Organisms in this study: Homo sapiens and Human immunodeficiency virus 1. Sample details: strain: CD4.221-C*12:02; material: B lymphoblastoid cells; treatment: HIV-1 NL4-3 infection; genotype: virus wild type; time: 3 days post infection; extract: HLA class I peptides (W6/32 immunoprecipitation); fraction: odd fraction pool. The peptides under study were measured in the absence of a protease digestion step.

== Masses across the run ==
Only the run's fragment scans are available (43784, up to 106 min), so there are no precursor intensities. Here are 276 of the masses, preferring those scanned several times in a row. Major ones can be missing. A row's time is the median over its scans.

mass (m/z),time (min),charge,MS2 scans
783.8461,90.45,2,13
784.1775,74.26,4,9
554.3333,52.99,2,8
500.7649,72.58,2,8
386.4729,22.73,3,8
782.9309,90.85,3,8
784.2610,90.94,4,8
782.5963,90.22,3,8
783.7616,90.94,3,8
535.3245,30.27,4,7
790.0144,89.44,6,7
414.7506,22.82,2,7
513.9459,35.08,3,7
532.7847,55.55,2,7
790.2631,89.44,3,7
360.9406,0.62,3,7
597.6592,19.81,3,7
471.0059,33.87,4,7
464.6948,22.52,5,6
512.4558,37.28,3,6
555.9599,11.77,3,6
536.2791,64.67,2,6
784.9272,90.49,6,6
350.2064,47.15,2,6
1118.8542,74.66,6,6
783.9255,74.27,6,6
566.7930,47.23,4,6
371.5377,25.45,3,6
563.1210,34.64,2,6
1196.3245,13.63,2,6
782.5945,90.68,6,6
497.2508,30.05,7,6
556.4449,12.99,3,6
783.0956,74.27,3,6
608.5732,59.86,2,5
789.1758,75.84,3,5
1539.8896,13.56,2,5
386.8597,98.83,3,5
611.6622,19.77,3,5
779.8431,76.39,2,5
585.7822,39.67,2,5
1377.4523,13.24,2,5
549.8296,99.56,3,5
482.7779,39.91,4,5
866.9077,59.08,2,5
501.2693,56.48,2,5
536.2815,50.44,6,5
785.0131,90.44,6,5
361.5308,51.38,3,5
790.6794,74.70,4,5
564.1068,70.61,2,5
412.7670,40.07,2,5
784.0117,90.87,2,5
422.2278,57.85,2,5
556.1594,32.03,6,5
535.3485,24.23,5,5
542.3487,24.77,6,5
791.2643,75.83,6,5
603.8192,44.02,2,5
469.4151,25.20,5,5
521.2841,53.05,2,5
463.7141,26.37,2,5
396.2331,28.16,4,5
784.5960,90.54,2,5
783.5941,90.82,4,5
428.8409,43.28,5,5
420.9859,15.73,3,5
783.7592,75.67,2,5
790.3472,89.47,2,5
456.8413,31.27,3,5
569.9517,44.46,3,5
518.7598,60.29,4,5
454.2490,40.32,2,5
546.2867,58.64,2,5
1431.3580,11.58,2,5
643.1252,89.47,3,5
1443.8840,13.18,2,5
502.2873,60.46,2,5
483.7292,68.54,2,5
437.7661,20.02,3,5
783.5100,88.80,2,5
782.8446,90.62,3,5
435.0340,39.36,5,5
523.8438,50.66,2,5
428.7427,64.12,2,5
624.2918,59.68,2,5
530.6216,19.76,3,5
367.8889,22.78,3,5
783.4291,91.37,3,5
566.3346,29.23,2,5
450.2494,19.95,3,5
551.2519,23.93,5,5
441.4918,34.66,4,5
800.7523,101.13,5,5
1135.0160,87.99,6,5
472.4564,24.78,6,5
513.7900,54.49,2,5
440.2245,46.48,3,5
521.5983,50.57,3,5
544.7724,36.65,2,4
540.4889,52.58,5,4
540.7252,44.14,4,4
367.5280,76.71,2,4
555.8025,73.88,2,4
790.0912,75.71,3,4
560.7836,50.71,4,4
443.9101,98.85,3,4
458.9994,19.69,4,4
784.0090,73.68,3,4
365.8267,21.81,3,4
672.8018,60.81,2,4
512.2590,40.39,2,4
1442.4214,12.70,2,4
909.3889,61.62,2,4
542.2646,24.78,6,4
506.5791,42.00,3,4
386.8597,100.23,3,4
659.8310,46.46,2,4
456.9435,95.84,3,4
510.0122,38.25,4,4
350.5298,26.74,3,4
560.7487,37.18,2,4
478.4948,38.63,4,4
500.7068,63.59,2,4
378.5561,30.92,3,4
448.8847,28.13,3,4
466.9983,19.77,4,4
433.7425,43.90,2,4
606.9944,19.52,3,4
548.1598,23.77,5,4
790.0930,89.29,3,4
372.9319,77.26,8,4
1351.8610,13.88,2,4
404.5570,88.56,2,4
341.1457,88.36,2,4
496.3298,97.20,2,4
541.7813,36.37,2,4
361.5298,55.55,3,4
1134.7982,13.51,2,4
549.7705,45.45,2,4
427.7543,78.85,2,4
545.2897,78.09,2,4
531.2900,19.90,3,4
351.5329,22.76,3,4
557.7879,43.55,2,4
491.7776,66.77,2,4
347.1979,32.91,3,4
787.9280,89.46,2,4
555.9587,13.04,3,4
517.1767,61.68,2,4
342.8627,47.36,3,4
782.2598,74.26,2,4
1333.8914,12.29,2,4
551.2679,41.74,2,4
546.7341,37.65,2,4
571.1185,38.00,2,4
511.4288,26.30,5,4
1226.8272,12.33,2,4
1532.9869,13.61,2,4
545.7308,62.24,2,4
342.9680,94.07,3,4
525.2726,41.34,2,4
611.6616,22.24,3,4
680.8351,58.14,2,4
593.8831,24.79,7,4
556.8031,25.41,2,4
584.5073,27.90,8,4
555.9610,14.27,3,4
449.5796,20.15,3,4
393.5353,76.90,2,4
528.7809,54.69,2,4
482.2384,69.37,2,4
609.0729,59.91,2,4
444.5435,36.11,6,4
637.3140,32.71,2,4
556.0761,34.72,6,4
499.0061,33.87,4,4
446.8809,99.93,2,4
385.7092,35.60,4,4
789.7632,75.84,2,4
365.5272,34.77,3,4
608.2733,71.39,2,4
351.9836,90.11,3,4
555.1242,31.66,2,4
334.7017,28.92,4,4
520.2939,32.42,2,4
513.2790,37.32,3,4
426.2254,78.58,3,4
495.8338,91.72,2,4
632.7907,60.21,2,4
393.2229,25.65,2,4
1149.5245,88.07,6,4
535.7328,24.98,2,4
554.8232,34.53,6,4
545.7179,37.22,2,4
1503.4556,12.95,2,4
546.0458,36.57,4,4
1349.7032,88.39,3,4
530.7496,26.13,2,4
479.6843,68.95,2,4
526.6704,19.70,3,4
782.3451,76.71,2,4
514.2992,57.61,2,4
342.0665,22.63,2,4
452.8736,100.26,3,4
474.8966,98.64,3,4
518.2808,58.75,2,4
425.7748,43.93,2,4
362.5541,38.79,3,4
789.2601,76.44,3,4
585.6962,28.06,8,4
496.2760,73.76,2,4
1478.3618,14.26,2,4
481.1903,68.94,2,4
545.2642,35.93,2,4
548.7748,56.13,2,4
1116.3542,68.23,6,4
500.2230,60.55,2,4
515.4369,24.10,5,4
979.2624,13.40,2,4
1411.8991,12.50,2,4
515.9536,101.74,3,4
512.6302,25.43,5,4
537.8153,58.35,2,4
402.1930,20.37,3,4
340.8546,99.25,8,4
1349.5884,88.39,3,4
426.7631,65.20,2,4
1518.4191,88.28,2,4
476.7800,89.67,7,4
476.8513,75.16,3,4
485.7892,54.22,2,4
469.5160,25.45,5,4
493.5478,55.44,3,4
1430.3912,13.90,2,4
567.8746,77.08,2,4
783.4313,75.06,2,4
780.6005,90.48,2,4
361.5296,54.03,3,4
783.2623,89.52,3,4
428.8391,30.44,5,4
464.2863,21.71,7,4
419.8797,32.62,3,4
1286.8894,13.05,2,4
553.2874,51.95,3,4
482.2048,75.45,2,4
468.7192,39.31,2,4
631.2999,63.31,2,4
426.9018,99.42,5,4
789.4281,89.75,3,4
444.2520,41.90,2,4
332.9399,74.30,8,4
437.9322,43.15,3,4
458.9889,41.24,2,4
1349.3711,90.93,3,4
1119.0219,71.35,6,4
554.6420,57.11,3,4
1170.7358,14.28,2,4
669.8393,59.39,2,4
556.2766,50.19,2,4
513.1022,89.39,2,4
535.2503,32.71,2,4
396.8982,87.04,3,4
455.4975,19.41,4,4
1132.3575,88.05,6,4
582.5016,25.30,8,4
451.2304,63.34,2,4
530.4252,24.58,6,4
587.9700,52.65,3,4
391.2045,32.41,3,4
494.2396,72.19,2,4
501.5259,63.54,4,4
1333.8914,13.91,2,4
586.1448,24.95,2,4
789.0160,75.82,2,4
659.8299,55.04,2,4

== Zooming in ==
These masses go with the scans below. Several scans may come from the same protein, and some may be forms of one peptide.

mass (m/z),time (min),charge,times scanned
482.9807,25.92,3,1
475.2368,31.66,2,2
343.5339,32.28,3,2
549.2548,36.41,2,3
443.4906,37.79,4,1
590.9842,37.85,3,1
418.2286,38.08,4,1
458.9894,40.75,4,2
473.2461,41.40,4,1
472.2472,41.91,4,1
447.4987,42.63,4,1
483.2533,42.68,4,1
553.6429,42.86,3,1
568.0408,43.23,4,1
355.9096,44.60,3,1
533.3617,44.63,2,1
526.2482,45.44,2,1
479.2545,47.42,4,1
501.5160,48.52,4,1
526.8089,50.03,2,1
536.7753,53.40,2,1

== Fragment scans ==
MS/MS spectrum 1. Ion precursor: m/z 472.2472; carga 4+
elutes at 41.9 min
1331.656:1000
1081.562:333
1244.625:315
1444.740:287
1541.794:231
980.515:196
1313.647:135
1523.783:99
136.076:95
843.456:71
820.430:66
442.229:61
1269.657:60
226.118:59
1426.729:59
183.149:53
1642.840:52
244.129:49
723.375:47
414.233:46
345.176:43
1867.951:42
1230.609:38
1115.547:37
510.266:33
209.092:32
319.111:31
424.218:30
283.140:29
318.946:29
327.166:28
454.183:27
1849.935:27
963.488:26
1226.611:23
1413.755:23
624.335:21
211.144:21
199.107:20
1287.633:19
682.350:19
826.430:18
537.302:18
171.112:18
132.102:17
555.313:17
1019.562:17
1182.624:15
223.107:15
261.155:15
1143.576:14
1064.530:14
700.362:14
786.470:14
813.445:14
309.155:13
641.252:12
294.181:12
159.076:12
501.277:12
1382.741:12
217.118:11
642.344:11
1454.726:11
Matched peaks: 217.12: y2, 501.28: y5, 843.46: y7, 980.52: y8, 1081.56: y9, 1244.63: y10, 1331.66: y11, 1444.74: y12, 1541.79: y13, 1642.84: y14, 244.13: b2, 345.18: b3, 442.23: b4, 555.31: b5, 642.34: b6, 199.11: y2-H2O, 826.43: y7-NH3, 963.49: y8-NH3, 1064.53: y9-NH3, 1226.61: y10-H2O, 1313.65: y11-H2O, 1426.73: y12-H2O, 1523.78: y13-H2O, 226.12: b2-H2O, 327.17: b3-H2O, 424.22: b4-H2O, 537.30: b5-H2O, 624.34: b6-H2O, 414.23: a4, 183.15: PL-CO internal, 211.14: PL internal, 136.08: imm(Y)
Peptide call: DKTPLSYTHWRAGRPT
Confidence: 0.99
Other candidates: nothing close
Protein: Lymphocyte antigen 75 (LY75, O60449)

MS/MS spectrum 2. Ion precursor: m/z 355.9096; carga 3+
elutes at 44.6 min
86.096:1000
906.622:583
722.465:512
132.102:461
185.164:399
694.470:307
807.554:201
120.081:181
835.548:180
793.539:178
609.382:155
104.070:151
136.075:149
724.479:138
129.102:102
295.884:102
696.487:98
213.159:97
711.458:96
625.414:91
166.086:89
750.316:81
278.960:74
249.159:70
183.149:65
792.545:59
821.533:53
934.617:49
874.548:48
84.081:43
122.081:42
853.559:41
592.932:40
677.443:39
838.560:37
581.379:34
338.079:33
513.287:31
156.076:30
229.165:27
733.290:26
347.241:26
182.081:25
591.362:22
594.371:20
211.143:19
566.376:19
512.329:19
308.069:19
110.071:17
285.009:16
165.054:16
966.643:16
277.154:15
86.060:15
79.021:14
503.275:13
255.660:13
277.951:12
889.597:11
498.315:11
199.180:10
Matched peaks: 132.10: y1, 853.56: y7, 966.64: y8, 213.16: b2, 625.41: b5, 724.48: b6, 821.53: b7, 934.62: b8, 185.16: a2, 696.49: a6, 793.54: a7, 906.62: a8, 512.33: KQRV internal, 84.08: imm(K-NH3), 86.10: imm(L/I)
Peptide call: VIKQRVPIL
Confidence: 0.99
Other candidates: nothing close
Protein: Eukaryotic translation initiation factor 4 gamma 3 (EIF4G3, O43432)

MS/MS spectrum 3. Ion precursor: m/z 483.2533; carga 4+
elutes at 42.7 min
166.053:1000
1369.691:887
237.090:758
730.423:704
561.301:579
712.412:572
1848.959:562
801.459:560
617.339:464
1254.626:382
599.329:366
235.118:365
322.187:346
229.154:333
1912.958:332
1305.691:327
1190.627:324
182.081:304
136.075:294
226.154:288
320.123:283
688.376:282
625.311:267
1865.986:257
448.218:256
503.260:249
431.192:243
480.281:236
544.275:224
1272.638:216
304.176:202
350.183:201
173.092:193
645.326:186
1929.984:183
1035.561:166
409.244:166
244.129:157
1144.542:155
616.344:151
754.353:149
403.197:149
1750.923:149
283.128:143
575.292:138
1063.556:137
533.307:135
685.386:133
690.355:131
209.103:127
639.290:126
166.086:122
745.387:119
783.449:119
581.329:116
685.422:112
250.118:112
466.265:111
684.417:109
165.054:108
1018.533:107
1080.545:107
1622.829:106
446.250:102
Matched peaks: 350.18: y3, 625.31: y5, 754.35: y6, 1144.54: y9, 1272.64: y10, 1369.69: y11, 244.13: b2, 448.22: b4, 561.30: b5, 1063.56: b9, 1305.69: b11, 235.12: y2-H2O, 690.36: y6-CH4SO, 1080.55: y9-CH4SO, 1254.63: y10-H2O, 431.19: b4-NH3, 544.28: b5-NH3, 1750.92: b15-CH4SO, 533.31: a5, 1035.56: a9, 1929.98: parent, 320.12: DGF internal, 503.26: PKNY internal, 616.34: PKNYI internal, 745.39: PKNYIE internal, 136.08: imm(Y)
Peptide call: KDGFIPKNYIEM[Oxidation]KPHP
Confidence: 0.99
Other candidates: nothing close
Protein: Growth factor receptor-bound protein 2 (GRB2, P62993)

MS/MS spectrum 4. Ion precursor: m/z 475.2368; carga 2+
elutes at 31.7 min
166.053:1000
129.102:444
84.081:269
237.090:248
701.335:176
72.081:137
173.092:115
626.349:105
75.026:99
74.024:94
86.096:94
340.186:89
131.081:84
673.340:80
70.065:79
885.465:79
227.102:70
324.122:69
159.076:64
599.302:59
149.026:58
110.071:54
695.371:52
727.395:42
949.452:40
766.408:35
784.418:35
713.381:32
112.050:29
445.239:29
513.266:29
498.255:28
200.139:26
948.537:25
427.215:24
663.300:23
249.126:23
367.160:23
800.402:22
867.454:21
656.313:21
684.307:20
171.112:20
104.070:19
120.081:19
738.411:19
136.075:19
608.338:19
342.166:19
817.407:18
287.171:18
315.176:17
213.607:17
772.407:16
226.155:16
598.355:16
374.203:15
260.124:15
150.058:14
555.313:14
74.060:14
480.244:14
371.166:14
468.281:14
Matched peaks: 166.05: y1, 237.09: y2, 324.12: y3, 663.30: y6, 159.08: b2, 287.17: b3, 513.27: b5, 626.35: b6, 713.38: b7, 784.42: b8, 173.09: y2-CH4SO, 260.12: y3-CH4SO, 599.30: y6-CH4SO, 727.40: y7-CH4SO, 608.34: b6-H2O, 695.37: b7-H2O, 766.41: b8-H2O, 131.08: a2, 598.36: a6, 200.14: AK internal, 226.16: KP internal, 227.10: PE internal, 340.19: PEI internal, 427.22: PEIS internal, 468.28: KPEI internal, 498.26: PEISA internal, 70.07: imm(P), 84.08: imm(K-NH3), 86.10: imm(L/I)
Peptide call: SAKPEISAM[Oxidation]
Confidence: 0.99
Other candidates: nothing close
Protein: Eukaryotic translation initiation factor 4 gamma 3 (EIF4G3, O43432)

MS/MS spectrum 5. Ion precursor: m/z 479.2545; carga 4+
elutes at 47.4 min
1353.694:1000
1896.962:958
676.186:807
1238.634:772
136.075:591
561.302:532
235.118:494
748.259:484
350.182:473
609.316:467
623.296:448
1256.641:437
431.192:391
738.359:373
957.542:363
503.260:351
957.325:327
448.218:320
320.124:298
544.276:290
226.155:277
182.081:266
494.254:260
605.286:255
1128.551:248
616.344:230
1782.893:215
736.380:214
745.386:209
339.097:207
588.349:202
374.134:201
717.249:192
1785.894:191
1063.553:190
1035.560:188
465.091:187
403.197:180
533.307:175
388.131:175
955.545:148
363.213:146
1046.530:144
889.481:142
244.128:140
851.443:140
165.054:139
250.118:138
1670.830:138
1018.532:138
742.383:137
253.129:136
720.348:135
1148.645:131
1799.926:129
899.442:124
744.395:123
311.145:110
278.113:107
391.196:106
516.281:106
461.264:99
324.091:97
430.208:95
Compared with scan 3, this peptide measures about 16.00 Da lighter. The peaks in common include scan 3's b2, b4, b5, b9 and y3. Moved by the same mass: scan 3's y5 to 609.32, y6 to 738.36, y9 to 1128.55, y10 to 1256.64, y11 to 1353.69.
Matched peaks: 253.13: y2, 350.18: y3, 609.32: y5, 738.36: y6, 851.44: y7, 1128.55: y9, 1256.64: y10, 1353.69: y11, 1785.89: y15, 244.13: b2, 448.22: b4, 561.30: b5, 1063.55: b9, 235.12: y2-H2O, 720.35: y6-H2O, 1238.63: y10-H2O, 430.21: b4-H2O, 431.19: b4-NH3, 544.28: b5-NH3, 1046.53: b9-NH3, 533.31: a5, 1035.56: a9, 226.16: PK internal, 250.12: NY-CO internal, 278.11: NY internal, 320.12: DGF internal, 363.21: KPH internal, 391.20: NYI internal, 494.25: MKPH internal, 503.26: PKNY internal, 616.34: PKNYI internal, 745.39: PKNYIE internal, 136.08: imm(Y)
Peptide call: KDGFIPKNYIEMKPHP
Confidence: 0.99
Other candidates: nothing close
Protein: Growth factor receptor-bound protein 2 (GRB2, P62993)

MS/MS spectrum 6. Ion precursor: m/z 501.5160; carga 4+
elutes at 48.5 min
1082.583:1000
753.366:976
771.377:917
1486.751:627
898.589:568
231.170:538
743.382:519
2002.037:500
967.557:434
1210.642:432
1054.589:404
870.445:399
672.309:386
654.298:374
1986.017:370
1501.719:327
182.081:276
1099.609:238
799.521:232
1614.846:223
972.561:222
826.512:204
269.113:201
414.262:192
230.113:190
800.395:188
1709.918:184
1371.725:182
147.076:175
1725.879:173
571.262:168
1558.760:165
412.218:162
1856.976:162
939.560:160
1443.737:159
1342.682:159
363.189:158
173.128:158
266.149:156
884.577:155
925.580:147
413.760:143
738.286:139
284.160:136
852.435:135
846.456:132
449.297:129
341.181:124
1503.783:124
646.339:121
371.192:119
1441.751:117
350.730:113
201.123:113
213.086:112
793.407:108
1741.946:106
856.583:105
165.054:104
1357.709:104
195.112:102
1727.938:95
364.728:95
Matched peaks: 147.08: y1, 646.34: y5, 793.41: y6, 846.46: b7, 1082.58: b9, 1210.64: b10, 1357.71: b11, 1486.75: b12, 1614.85: b13, 1727.94: b14, 1856.98: b15, 371.19: y3-H2O, 1443.74: y11-NH3, 1709.92: b14-H2O, 1054.59: a9
Peptide call: DTRGIFRVHQFEKIEQ
Confidence: 0.99
Other candidates: nothing close
Protein: Serine--tRNA ligase, cytoplasmic (SARS1, P49591)

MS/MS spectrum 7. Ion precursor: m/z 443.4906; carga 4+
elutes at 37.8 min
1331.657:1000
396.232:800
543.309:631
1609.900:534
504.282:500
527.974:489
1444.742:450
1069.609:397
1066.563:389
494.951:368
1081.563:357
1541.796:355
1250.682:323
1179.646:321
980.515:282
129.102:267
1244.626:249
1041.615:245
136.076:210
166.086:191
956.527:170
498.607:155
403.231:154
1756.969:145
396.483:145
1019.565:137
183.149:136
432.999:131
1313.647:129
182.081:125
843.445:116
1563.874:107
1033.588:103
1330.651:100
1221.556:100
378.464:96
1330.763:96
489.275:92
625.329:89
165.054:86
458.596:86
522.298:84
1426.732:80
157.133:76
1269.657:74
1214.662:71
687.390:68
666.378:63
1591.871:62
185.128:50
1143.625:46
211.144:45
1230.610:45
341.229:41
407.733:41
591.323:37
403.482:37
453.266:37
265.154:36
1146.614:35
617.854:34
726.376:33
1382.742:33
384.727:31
Relative to scan 1, the neutral mass is about 115.03 Da lighter. Recurring here: scan 1's y8, y9, y10, y11, y12 and y13.
Matched peaks: 980.52: y8, 1081.56: y9, 1244.63: y10, 1331.66: y11, 1444.74: y12, 1541.80: y13, 1313.65: y11-H2O, 1426.73: y12-H2O, 136.08: imm(Y)
Peptide call: KTPLSYTHWRAGRPT
Confidence: 0.99
Other candidates: nothing close
Protein: Lymphocyte antigen 75 (LY75, O60449)

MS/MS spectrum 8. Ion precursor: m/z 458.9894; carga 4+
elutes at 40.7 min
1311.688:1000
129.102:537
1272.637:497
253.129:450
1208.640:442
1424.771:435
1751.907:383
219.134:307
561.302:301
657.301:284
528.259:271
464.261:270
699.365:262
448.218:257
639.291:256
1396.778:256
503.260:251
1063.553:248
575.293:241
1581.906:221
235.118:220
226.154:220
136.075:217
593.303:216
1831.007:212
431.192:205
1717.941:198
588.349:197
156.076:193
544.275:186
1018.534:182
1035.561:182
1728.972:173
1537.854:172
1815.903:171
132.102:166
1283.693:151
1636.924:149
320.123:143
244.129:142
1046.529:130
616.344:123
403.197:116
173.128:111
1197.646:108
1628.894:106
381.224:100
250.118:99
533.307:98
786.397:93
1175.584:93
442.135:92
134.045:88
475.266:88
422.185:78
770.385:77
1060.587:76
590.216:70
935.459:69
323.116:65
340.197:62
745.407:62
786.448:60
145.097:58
Compared with scan 3, the neutral mass is about 97.06 Da lighter. The peaks in common include scan 3's b2, b4, b5 and b9. Shifted by that mass: scan 3's y3 to 253.13 (y2 here), y5 to 528.26 (y4 here), y6 to 657.30 (y5 here), y10 to 1175.58 (y9 here), y11 to 1272.64 (y10 here).
Matched peaks: 156.08: y1, 253.13: y2, 381.22: y3, 528.26: y4, 657.30: y5, 770.39: y6, 1175.58: y9, 1272.64: y10, 244.13: b2, 448.22: b4, 561.30: b5, 786.45: b7, 1063.55: b9, 235.12: y2-H2O, 464.26: y4-CH4SO, 593.30: y5-CH4SO, 639.29: y5-H2O, 1208.64: y10-CH4SO, 786.40: y13-H2O++, 431.19: b4-NH3, 544.28: b5-NH3, 1046.53: b9-NH3, 533.31: a5, 1035.56: a9, 320.12: DGF internal, 340.20: PKN internal, 503.26: PKNY internal, 616.34: PKNYI internal, 136.08: imm(Y)
Peptide call: KDGFIPKNYIEM[Oxidation]KPH
Confidence: 0.99
Other candidates: nothing close
Protein: Growth factor receptor-bound protein 2 (GRB2, P62993)

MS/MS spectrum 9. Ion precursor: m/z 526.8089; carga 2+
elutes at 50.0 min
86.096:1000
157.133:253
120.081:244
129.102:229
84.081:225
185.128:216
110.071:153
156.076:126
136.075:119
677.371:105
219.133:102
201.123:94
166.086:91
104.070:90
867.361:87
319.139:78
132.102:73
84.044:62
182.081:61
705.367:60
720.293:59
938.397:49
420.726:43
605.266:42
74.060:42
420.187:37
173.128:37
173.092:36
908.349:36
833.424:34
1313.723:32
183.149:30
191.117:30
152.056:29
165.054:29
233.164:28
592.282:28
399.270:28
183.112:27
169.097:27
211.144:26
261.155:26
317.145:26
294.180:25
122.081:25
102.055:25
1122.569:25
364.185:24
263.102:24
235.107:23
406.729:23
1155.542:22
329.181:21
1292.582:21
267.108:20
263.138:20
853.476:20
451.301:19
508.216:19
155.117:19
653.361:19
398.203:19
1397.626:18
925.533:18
Matched peaks: 156.08: y1, 398.20: y3, 653.36: y6, 853.48: y8, 267.11: y2-H2O, 183.11: b2-NH3, 84.04: imm(E-H2O), 84.08: imm(K-NH3), 86.10: imm(L/I), 102.06: imm(E), 110.07: imm(H)
Peptide call: KASLAAILEH
Confidence: 0.90
Other candidates: nothing close
Protein: MORC family CW-type zinc finger protein 3 (MORC3, Q14149)

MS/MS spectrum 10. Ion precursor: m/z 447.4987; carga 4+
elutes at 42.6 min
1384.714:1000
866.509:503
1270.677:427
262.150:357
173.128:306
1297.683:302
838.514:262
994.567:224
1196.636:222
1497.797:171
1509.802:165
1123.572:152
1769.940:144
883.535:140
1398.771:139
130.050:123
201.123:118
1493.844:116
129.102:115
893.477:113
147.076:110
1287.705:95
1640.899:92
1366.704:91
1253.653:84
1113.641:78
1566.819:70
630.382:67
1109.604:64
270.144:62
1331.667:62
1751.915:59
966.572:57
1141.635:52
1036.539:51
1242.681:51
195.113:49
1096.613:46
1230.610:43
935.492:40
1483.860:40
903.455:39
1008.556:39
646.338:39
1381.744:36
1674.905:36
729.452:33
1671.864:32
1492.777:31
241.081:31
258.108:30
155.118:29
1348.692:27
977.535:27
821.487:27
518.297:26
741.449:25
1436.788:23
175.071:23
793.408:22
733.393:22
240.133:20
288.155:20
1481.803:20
Against scan 6, this peptide measures about 216.07 Da lighter. Recurring here: that scan's y1, y5 and y6. Moved by the same mass: that scan's b7 to 630.38 (b5 here), b9 to 866.51 (b7 here), b10 to 994.57 (b8 here), b11 to 1141.64 (b9 here), b12 to 1270.68 (b10 here).
Matched peaks: 147.08: y1, 646.34: y5, 793.41: y6, 630.38: b5, 729.45: b6, 866.51: b7, 994.57: b8, 1141.64: b9, 1270.68: b10, 1398.77: b11, 1640.90: b13, 130.05: y1-NH3, 258.11: y2-H2O, 903.46: y7-H2O, 977.54: b8-NH3, 1253.65: b10-NH3, 1381.74: b11-NH3, 1493.84: b12-H2O, 838.51: a7, 966.57: a8, 1113.64: a9, 1242.68: a10, 518.30: FEKI internal
Peptide call: RGIFRVHQFEKIEQ
Confidence: 0.99
Other candidates: nothing close
Protein: Serine--tRNA ligase, cytoplasmic (SARS1, P49591)

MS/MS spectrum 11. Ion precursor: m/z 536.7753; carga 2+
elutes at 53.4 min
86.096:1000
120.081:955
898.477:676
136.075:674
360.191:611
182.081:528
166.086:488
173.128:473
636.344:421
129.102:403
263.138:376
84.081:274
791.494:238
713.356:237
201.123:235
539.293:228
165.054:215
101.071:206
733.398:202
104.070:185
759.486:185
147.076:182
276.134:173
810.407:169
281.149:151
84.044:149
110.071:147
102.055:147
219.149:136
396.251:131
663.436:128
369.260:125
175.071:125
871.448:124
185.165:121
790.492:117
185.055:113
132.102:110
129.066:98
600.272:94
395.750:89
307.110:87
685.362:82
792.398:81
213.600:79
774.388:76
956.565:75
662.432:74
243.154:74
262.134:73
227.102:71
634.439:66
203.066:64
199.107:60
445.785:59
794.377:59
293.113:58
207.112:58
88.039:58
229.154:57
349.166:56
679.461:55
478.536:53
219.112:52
Matched peaks: 166.09: y1, 263.14: y2, 360.19: y3, 898.48: y8, 175.07: b2, 600.27: b6, 713.36: b7, 810.41: b8, 792.40: b8-H2O, 147.08: a2, 685.36: a7, 539.29: PGRDL internal, 636.34: PGRDLP internal, 86.10: imm(L/I), 88.04: imm(D), 120.08: imm(F)
Peptide call: SSPGRDLPPF
Confidence: 0.98
Other candidates: nothing close
Protein: DNA replication licensing factor MCM2 (MCM2, P49736)

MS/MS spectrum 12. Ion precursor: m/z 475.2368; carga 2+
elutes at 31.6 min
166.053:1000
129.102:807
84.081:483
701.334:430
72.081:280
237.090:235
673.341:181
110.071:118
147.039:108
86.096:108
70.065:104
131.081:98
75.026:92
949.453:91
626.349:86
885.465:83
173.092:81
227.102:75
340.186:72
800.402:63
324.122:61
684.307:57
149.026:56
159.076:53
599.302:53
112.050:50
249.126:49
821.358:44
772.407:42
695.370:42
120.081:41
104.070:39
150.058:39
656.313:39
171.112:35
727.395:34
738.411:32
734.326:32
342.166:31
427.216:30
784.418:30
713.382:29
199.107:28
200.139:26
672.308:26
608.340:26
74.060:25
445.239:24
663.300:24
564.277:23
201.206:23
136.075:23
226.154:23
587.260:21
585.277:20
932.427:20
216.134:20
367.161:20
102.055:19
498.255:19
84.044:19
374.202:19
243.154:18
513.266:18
Same precursor as scan 4 and at about the same time. Shared peaks include scan 4's b5, b6, b7, b8, y1, y2, y3 and y6.
Matched peaks: 166.05: y1, 237.09: y2, 324.12: y3, 663.30: y6, 159.08: b2, 513.27: b5, 626.35: b6, 713.38: b7, 784.42: b8, 173.09: y2-CH4SO, 599.30: y6-CH4SO, 727.40: y7-CH4SO, 608.34: b6-H2O, 695.37: b7-H2O, 131.08: a2, 340.19: PEI internal, 427.22: PEIS internal, 498.26: PEISA internal, 70.07: imm(P), 84.04: imm(E-H2O), 84.08: imm(K-NH3), 86.10: imm(L/I), 102.06: imm(E)
Peptide call: SAKPEISAM[Oxidation]
Confidence: 0.99
Other candidates: nothing close
Protein: Eukaryotic translation initiation factor 4 gamma 3 (EIF4G3, O43432)

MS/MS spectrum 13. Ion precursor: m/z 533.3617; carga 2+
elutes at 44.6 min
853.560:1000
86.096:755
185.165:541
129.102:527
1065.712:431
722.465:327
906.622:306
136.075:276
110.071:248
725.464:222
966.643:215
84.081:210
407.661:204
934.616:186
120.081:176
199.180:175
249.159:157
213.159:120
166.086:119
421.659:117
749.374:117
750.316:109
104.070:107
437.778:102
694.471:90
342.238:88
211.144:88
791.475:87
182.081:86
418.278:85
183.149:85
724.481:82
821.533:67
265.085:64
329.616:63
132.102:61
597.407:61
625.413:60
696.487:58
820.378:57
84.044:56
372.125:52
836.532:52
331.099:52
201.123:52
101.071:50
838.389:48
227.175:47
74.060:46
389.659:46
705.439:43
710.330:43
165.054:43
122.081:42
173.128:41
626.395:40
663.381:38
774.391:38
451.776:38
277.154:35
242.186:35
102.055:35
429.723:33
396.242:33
The same neutral mass as scan 2, at another charge and at about the same time. The peaks in common include scan 2's b2, b5, b6, b7, b8, y1, y7 and y8.
Matched peaks: 132.10: y1, 342.24: y3, 597.41: y5, 725.46: y6, 853.56: y7, 966.64: y8, 213.16: b2, 625.41: b5, 724.48: b6, 821.53: b7, 934.62: b8, 227.18: y2-H2O, 836.53: y7-NH3, 185.17: a2, 696.49: a6, 906.62: a8, 1065.71: parent, 84.04: imm(Q-NH3), 84.08: imm(K-NH3), 86.10: imm(L/I), 101.07: imm(Q)
Peptide call: VIKQRVPIL
Confidence: 0.99
Other candidates: nothing close
Protein: Eukaryotic translation initiation factor 4 gamma 3 (EIF4G3, O43432)

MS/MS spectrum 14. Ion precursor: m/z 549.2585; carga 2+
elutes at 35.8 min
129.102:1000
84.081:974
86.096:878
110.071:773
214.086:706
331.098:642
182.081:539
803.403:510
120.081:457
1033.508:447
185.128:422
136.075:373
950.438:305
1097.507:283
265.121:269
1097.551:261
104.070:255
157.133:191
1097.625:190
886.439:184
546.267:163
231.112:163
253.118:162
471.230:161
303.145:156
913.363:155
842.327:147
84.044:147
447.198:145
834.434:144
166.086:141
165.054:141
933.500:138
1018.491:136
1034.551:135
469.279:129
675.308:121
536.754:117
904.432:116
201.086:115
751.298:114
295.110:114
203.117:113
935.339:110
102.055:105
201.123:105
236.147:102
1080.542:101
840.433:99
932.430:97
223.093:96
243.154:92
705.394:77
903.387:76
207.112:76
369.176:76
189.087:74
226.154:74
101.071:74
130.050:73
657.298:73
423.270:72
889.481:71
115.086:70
Matched peaks: 166.09: y1, 303.15: y2, 447.20: y4, 546.27: y5, 675.31: y6, 803.40: y7, 950.44: y8, 295.11: b2, 932.43: b8, 657.30: y6-H2O, 886.44: y8-CH4SO, 231.11: b2-CH4SO, 904.43: a8, 1097.51: parent, 84.04: imm(E-H2O), 84.08: imm(K-NH3), 102.06: imm(E), 110.07: imm(H), 120.08: imm(F)
Peptide call: FM[Oxidation]KEVGSHF
Confidence: 0.99
Other candidates: nothing close
Protein: Sterol O-acyltransferase 1 (SOAT1, P35610)

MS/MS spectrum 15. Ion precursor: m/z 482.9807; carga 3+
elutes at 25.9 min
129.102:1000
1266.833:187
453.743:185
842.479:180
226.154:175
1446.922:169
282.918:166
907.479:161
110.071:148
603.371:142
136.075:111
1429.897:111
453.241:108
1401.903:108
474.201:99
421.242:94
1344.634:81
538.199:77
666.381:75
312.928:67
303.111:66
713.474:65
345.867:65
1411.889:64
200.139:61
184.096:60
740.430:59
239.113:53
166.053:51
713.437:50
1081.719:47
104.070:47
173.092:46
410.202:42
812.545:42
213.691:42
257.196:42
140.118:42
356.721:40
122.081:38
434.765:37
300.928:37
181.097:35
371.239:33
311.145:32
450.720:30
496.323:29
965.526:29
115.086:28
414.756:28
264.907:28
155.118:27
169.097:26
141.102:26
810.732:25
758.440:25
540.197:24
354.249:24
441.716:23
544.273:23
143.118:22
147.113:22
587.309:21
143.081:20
Matched peaks: none
Peptide call: unidentified

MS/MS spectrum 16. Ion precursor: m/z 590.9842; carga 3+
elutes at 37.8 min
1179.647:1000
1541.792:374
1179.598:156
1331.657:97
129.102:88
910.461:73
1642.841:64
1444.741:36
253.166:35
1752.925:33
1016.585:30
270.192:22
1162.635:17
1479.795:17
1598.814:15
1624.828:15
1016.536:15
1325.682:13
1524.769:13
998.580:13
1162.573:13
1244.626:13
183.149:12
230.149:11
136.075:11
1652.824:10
Same neutral mass as scan 7, in a different charge state and at about the same time. The peaks in common include that scan's y10, y11, y12 and y13.
Matched peaks: 1244.63: y10, 1331.66: y11, 1444.74: y12, 1541.79: y13, 1642.84: y14, 230.15: b2, 1524.77: y13-NH3, 1624.83: y14-H2O, 136.08: imm(Y)
Peptide call: KTPLSYTHWRAGRPT
Confidence: 0.90
Other candidates: nothing close
Protein: Lymphocyte antigen 75 (LY75, O60449)

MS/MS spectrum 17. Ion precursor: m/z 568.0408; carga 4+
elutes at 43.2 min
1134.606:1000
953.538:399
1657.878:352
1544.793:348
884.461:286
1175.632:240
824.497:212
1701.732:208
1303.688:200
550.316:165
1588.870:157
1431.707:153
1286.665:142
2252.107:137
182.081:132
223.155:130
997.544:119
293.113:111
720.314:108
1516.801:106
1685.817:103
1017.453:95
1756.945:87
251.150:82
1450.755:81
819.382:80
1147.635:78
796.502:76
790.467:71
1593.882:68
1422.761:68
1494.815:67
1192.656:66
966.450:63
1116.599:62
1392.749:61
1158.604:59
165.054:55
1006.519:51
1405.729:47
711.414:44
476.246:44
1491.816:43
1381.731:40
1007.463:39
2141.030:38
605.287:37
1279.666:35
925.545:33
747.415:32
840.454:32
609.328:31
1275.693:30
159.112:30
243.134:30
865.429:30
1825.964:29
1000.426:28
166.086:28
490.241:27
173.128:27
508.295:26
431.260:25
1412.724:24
Matched peaks: 166.09: y1, 966.45: y9, 1450.76: y14, 476.25: b4, 605.29: b5, 720.31: b6, 819.38: b7, 1303.69: b12, 1286.67: b12-NH3, 1275.69: a12
Peptide call: LQYAEDVLSGKVSADNTVGRF
Confidence: 0.80
Other candidates: nothing close
Protein: Eukaryotic translation initiation factor 3 subunit F (EIF3F, O00303), if the peptide is right

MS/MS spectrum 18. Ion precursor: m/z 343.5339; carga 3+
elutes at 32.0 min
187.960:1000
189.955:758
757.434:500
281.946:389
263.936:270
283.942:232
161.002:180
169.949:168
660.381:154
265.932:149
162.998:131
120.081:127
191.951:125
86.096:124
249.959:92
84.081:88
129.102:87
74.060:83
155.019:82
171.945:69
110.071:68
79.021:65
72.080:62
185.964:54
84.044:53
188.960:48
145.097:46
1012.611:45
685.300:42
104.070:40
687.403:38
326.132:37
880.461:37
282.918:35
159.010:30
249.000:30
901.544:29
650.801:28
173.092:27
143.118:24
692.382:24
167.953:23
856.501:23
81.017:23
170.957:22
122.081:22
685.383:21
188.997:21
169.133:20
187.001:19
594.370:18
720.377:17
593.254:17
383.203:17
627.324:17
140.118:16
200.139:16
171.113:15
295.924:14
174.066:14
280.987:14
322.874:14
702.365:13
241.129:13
Matched peaks: 660.38: y5, 757.43: y6, 856.50: y7, 173.09: b2, 74.06: a1, 145.10: a2, 72.08: imm(V), 84.08: imm(K-NH3)
Peptide call: TAVPPKRPY
Confidence: 0.60
Other candidates: nothing close
Protein: Pecanex-like protein 3 (PCNX3, Q9H6A9), if the peptide is right

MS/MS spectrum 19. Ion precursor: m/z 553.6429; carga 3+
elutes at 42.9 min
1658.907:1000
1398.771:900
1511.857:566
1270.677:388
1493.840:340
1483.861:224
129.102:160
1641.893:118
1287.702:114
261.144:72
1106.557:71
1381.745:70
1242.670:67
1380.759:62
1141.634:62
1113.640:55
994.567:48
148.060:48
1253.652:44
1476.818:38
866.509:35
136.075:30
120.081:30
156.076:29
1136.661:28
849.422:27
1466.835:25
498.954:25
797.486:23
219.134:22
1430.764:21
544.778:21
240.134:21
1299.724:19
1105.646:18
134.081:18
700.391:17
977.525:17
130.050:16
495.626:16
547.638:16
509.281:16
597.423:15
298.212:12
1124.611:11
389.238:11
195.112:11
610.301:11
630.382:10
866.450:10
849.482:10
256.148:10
Relative to scan 10, this peptide measures about 128.06 Da lighter. Recurring here: that scan's b5, b7, b8, b9, b10 and b11.
Matched peaks: 148.06: y1, 261.14: y2, 389.24: y3, 630.38: b5, 866.51: b7, 994.57: b8, 1141.63: b9, 1270.68: b10, 1398.77: b11, 1511.86: b12, 130.05: y1-H2O, 849.48: b7-NH3, 1124.61: b9-NH3, 1253.65: b10-NH3, 1380.76: b11-H2O, 1381.75: b11-NH3, 1493.84: b12-H2O, 1113.64: a9, 1483.86: a12, 547.64: parent-H2O+++, 1658.91: parent, 120.08: imm(F)
Peptide call: RGIFRVHQFEKIE
Confidence: 0.99
Other candidates: nothing close
Protein: Serine--tRNA ligase, cytoplasmic (SARS1, P49591)

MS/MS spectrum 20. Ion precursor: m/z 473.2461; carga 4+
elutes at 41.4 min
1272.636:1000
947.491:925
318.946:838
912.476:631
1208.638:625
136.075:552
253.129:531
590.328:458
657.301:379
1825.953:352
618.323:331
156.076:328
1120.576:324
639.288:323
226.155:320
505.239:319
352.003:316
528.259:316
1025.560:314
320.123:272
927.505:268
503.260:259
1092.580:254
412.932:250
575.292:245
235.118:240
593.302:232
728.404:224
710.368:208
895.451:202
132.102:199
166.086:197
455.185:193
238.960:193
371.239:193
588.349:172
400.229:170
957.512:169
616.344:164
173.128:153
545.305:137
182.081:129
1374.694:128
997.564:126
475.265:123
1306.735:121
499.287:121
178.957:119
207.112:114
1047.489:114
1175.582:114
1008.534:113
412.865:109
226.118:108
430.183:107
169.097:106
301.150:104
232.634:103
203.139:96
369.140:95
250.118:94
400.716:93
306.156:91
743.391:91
Relative to scan 8, this peptide measures about 57.03 Da heavier. Recurring here: that scan's y1, y2, y4, y5, y9 and y10. Moved by the same mass: scan 8's b2 to 301.15 (b3 here), b4 to 505.24 (b5 here), b5 to 618.32 (b6 here), b9 to 1120.58 (b10 here).
Matched peaks: 156.08: y1, 253.13: y2, 528.26: y4, 657.30: y5, 1047.49: y8, 1175.58: y9, 1272.64: y10, 301.15: b3, 505.24: b5, 618.32: b6, 957.51: b9, 1120.58: b10, 235.12: y2-H2O, 593.30: y5-CH4SO, 639.29: y5-H2O, 1208.64: y10-CH4SO, 169.10: b2-NH3, 590.33: a6, 1092.58: a10, 320.12: DGF internal, 503.26: PKNY internal, 616.34: PKNYI internal, 136.08: imm(Y)
Peptide call: GKDGFIPKNYIEM[Oxidation]KPH
Confidence: 0.99
Other candidates: nothing close
Protein: Growth factor receptor-bound protein 2 (GRB2, P62993)

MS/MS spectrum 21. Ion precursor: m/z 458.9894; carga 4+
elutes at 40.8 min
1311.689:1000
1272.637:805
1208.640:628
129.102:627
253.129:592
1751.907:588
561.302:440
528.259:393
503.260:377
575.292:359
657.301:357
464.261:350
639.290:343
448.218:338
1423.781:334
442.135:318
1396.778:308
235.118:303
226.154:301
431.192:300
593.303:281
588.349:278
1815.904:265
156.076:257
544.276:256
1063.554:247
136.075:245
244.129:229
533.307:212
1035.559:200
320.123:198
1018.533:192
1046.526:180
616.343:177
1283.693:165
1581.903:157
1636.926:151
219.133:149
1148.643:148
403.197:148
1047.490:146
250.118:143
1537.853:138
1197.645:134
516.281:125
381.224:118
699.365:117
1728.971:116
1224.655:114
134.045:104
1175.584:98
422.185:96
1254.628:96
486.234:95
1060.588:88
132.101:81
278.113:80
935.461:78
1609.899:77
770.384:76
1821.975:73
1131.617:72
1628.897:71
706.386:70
Same precursor as scan 8 and at about the same time. Recurring here: that scan's y1, y2, y3, y4, y5, y6, y9 and y10.
Matched peaks: 156.08: y1, 253.13: y2, 381.22: y3, 528.26: y4, 657.30: y5, 770.38: y6, 1047.49: y8, 1175.58: y9, 1272.64: y10, 244.13: b2, 448.22: b4, 561.30: b5, 1063.55: b9, 235.12: y2-H2O, 464.26: y4-CH4SO, 593.30: y5-CH4SO, 639.29: y5-H2O, 706.39: y6-CH4SO, 1208.64: y10-CH4SO, 1254.63: y10-H2O, 431.19: b4-NH3, 544.28: b5-NH3, 1046.53: b9-NH3, 533.31: a5, 1035.56: a9, 320.12: DGF internal, 503.26: PKNY internal, 616.34: PKNYI internal, 136.08: imm(Y)
Peptide call: KDGFIPKNYIEM[Oxidation]KPH
Confidence: 0.99
Other candidates: nothing close
Protein: Growth factor receptor-bound protein 2 (GRB2, P62993)

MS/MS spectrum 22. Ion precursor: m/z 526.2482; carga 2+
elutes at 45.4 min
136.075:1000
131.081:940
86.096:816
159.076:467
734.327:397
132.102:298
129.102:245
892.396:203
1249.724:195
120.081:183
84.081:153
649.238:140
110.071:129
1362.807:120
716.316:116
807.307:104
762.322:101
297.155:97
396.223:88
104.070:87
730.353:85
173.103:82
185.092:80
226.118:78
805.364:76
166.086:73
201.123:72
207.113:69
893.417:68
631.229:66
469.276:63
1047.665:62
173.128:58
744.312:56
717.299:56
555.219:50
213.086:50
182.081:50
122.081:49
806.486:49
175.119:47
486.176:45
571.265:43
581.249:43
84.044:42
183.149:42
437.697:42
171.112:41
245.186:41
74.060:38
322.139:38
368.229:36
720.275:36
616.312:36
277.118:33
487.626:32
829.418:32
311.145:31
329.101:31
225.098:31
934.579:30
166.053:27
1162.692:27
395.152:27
Matched peaks: 132.10: y1, 245.19: y2, 469.28: y4, 616.31: y5, 730.35: y6, 893.42: y7, 159.08: b2, 322.14: b3, 720.28: b6, 807.31: b7, 829.42: y7-CH4SO, 395.15: b7-H2O++, 131.08: a2, 173.13: SI-CO internal, 201.12: SI internal, 225.10: HS internal, 486.18: NM[Oxidation]HS internal, 86.10: imm(L/I), 110.07: imm(H), 136.08: imm(Y)
Peptide call: SAYNM[Oxidation]HSIL
Confidence: 0.99
Other candidates: nothing close
Protein: Serine/threonine-protein phosphatase 2A 56 kDa regulatory subunit alpha isoform (PPP2R5A, Q15172)

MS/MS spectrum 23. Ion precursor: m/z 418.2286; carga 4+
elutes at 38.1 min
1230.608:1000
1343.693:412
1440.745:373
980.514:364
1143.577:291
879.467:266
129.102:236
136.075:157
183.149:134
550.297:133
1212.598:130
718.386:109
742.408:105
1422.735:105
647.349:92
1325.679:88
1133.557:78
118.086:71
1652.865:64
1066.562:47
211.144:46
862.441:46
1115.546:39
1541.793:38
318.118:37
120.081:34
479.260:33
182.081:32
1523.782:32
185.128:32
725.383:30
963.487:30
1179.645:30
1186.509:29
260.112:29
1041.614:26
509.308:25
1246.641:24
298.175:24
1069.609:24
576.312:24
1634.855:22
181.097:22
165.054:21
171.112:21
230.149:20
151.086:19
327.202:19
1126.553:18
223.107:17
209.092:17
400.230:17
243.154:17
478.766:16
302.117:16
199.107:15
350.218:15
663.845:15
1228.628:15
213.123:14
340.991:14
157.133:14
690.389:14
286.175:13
Compared with scan 16, the neutral mass is about 101.05 Da lighter. Recurring here: that scan's b2. Shifted by that mass: that scan's y10 to 1143.58 (y9 here), y11 to 1230.61 (y10 here), y12 to 1343.69 (y11 here), y13 to 1440.75 (y12 here), y14 to 1541.79 (y13 here).
Matched peaks: 400.23: y4, 742.41: y6, 879.47: y7, 980.51: y8, 1143.58: y9, 1230.61: y10, 1343.69: y11, 1440.75: y12, 1541.79: y13, 230.15: b2, 327.20: b3, 725.38: y6-NH3, 862.44: y7-NH3, 963.49: y8-NH3, 1126.55: y9-NH3, 1212.60: y10-H2O, 1325.68: y11-H2O, 1422.74: y12-H2O, 1523.78: y13-H2O, 213.12: b2-NH3, 509.31: b5-H2O, 171.11: TP-CO internal, 181.10: TP-H2O internal, 183.15: PL-CO internal, 199.11: TP internal, 211.14: PL internal, 298.18: PLS internal, 136.08: imm(Y)
Peptide call: KTPLSYTHWRAGRP
Confidence: 0.99
Other candidates: nothing close
Protein: Lymphocyte antigen 75 (LY75, O60449)

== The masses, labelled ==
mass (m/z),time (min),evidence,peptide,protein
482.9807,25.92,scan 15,unknown,-
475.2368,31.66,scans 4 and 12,SAKPEISAM[Oxidation],EIF4G3
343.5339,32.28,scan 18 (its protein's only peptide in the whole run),TAVPPKRPY (uncertain),"PCNX3, if the peptide is right (rests on one peptide)"
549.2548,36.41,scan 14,FM[Oxidation]KEVGSHF,SOAT1
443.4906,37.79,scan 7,KTPLSYTHWRAGRPT,LY75
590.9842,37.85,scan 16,KTPLSYTHWRAGRPT,LY75
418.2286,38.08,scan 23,KTPLSYTHWRAGRP,LY75
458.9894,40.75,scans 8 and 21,KDGFIPKNYIEM[Oxidation]KPH,GRB2
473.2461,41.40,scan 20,GKDGFIPKNYIEM[Oxidation]KPH,GRB2
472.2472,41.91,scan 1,DKTPLSYTHWRAGRPT,LY75
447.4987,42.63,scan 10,RGIFRVHQFEKIEQ,SARS1
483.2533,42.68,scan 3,KDGFIPKNYIEM[Oxidation]KPHP,GRB2
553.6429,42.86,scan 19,RGIFRVHQFEKIE,SARS1
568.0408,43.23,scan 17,LQYAEDVLSGKVSADNTVGRF (uncertain),"EIF3F, if the peptide is right"
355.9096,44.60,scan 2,VIKQRVPIL,EIF4G3
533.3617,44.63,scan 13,VIKQRVPIL,EIF4G3
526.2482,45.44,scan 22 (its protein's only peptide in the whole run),SAYNM[Oxidation]HSIL,PPP2R5A (rests on one peptide)
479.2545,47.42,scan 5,KDGFIPKNYIEMKPHP,GRB2
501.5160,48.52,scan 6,DTRGIFRVHQFEKIEQ,SARS1
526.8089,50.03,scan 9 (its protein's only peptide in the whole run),KASLAAILEH,MORC3 (rests on one peptide)
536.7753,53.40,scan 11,SSPGRDLPPF,MCM2

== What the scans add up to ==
- Scans 1, 7, 16 and 23: 3 peptides of Lymphocyte antigen 75 (LY75, O60449). These scans cover residues 1327-1342 of its 1722 residues.
- Scans 2, 4, 12 and 13: 2 peptides of Eukaryotic translation initiation factor 4 gamma 3 (EIF4G3, O43432). These scans cover residues 1201-1209 and 1488-1496 of its 1585 residues.
- Scans 3, 5, 8, 20 and 21: 3 peptides of Growth factor receptor-bound protein 2 (GRB2, P62993). These scans cover residues 43-59 of its 217 residues.
- Scans 6, 10 and 19: 3 peptides of Serine--tRNA ligase, cytoplasmic (SARS1, P49591). These scans cover residues 311-326 of its 514 residues.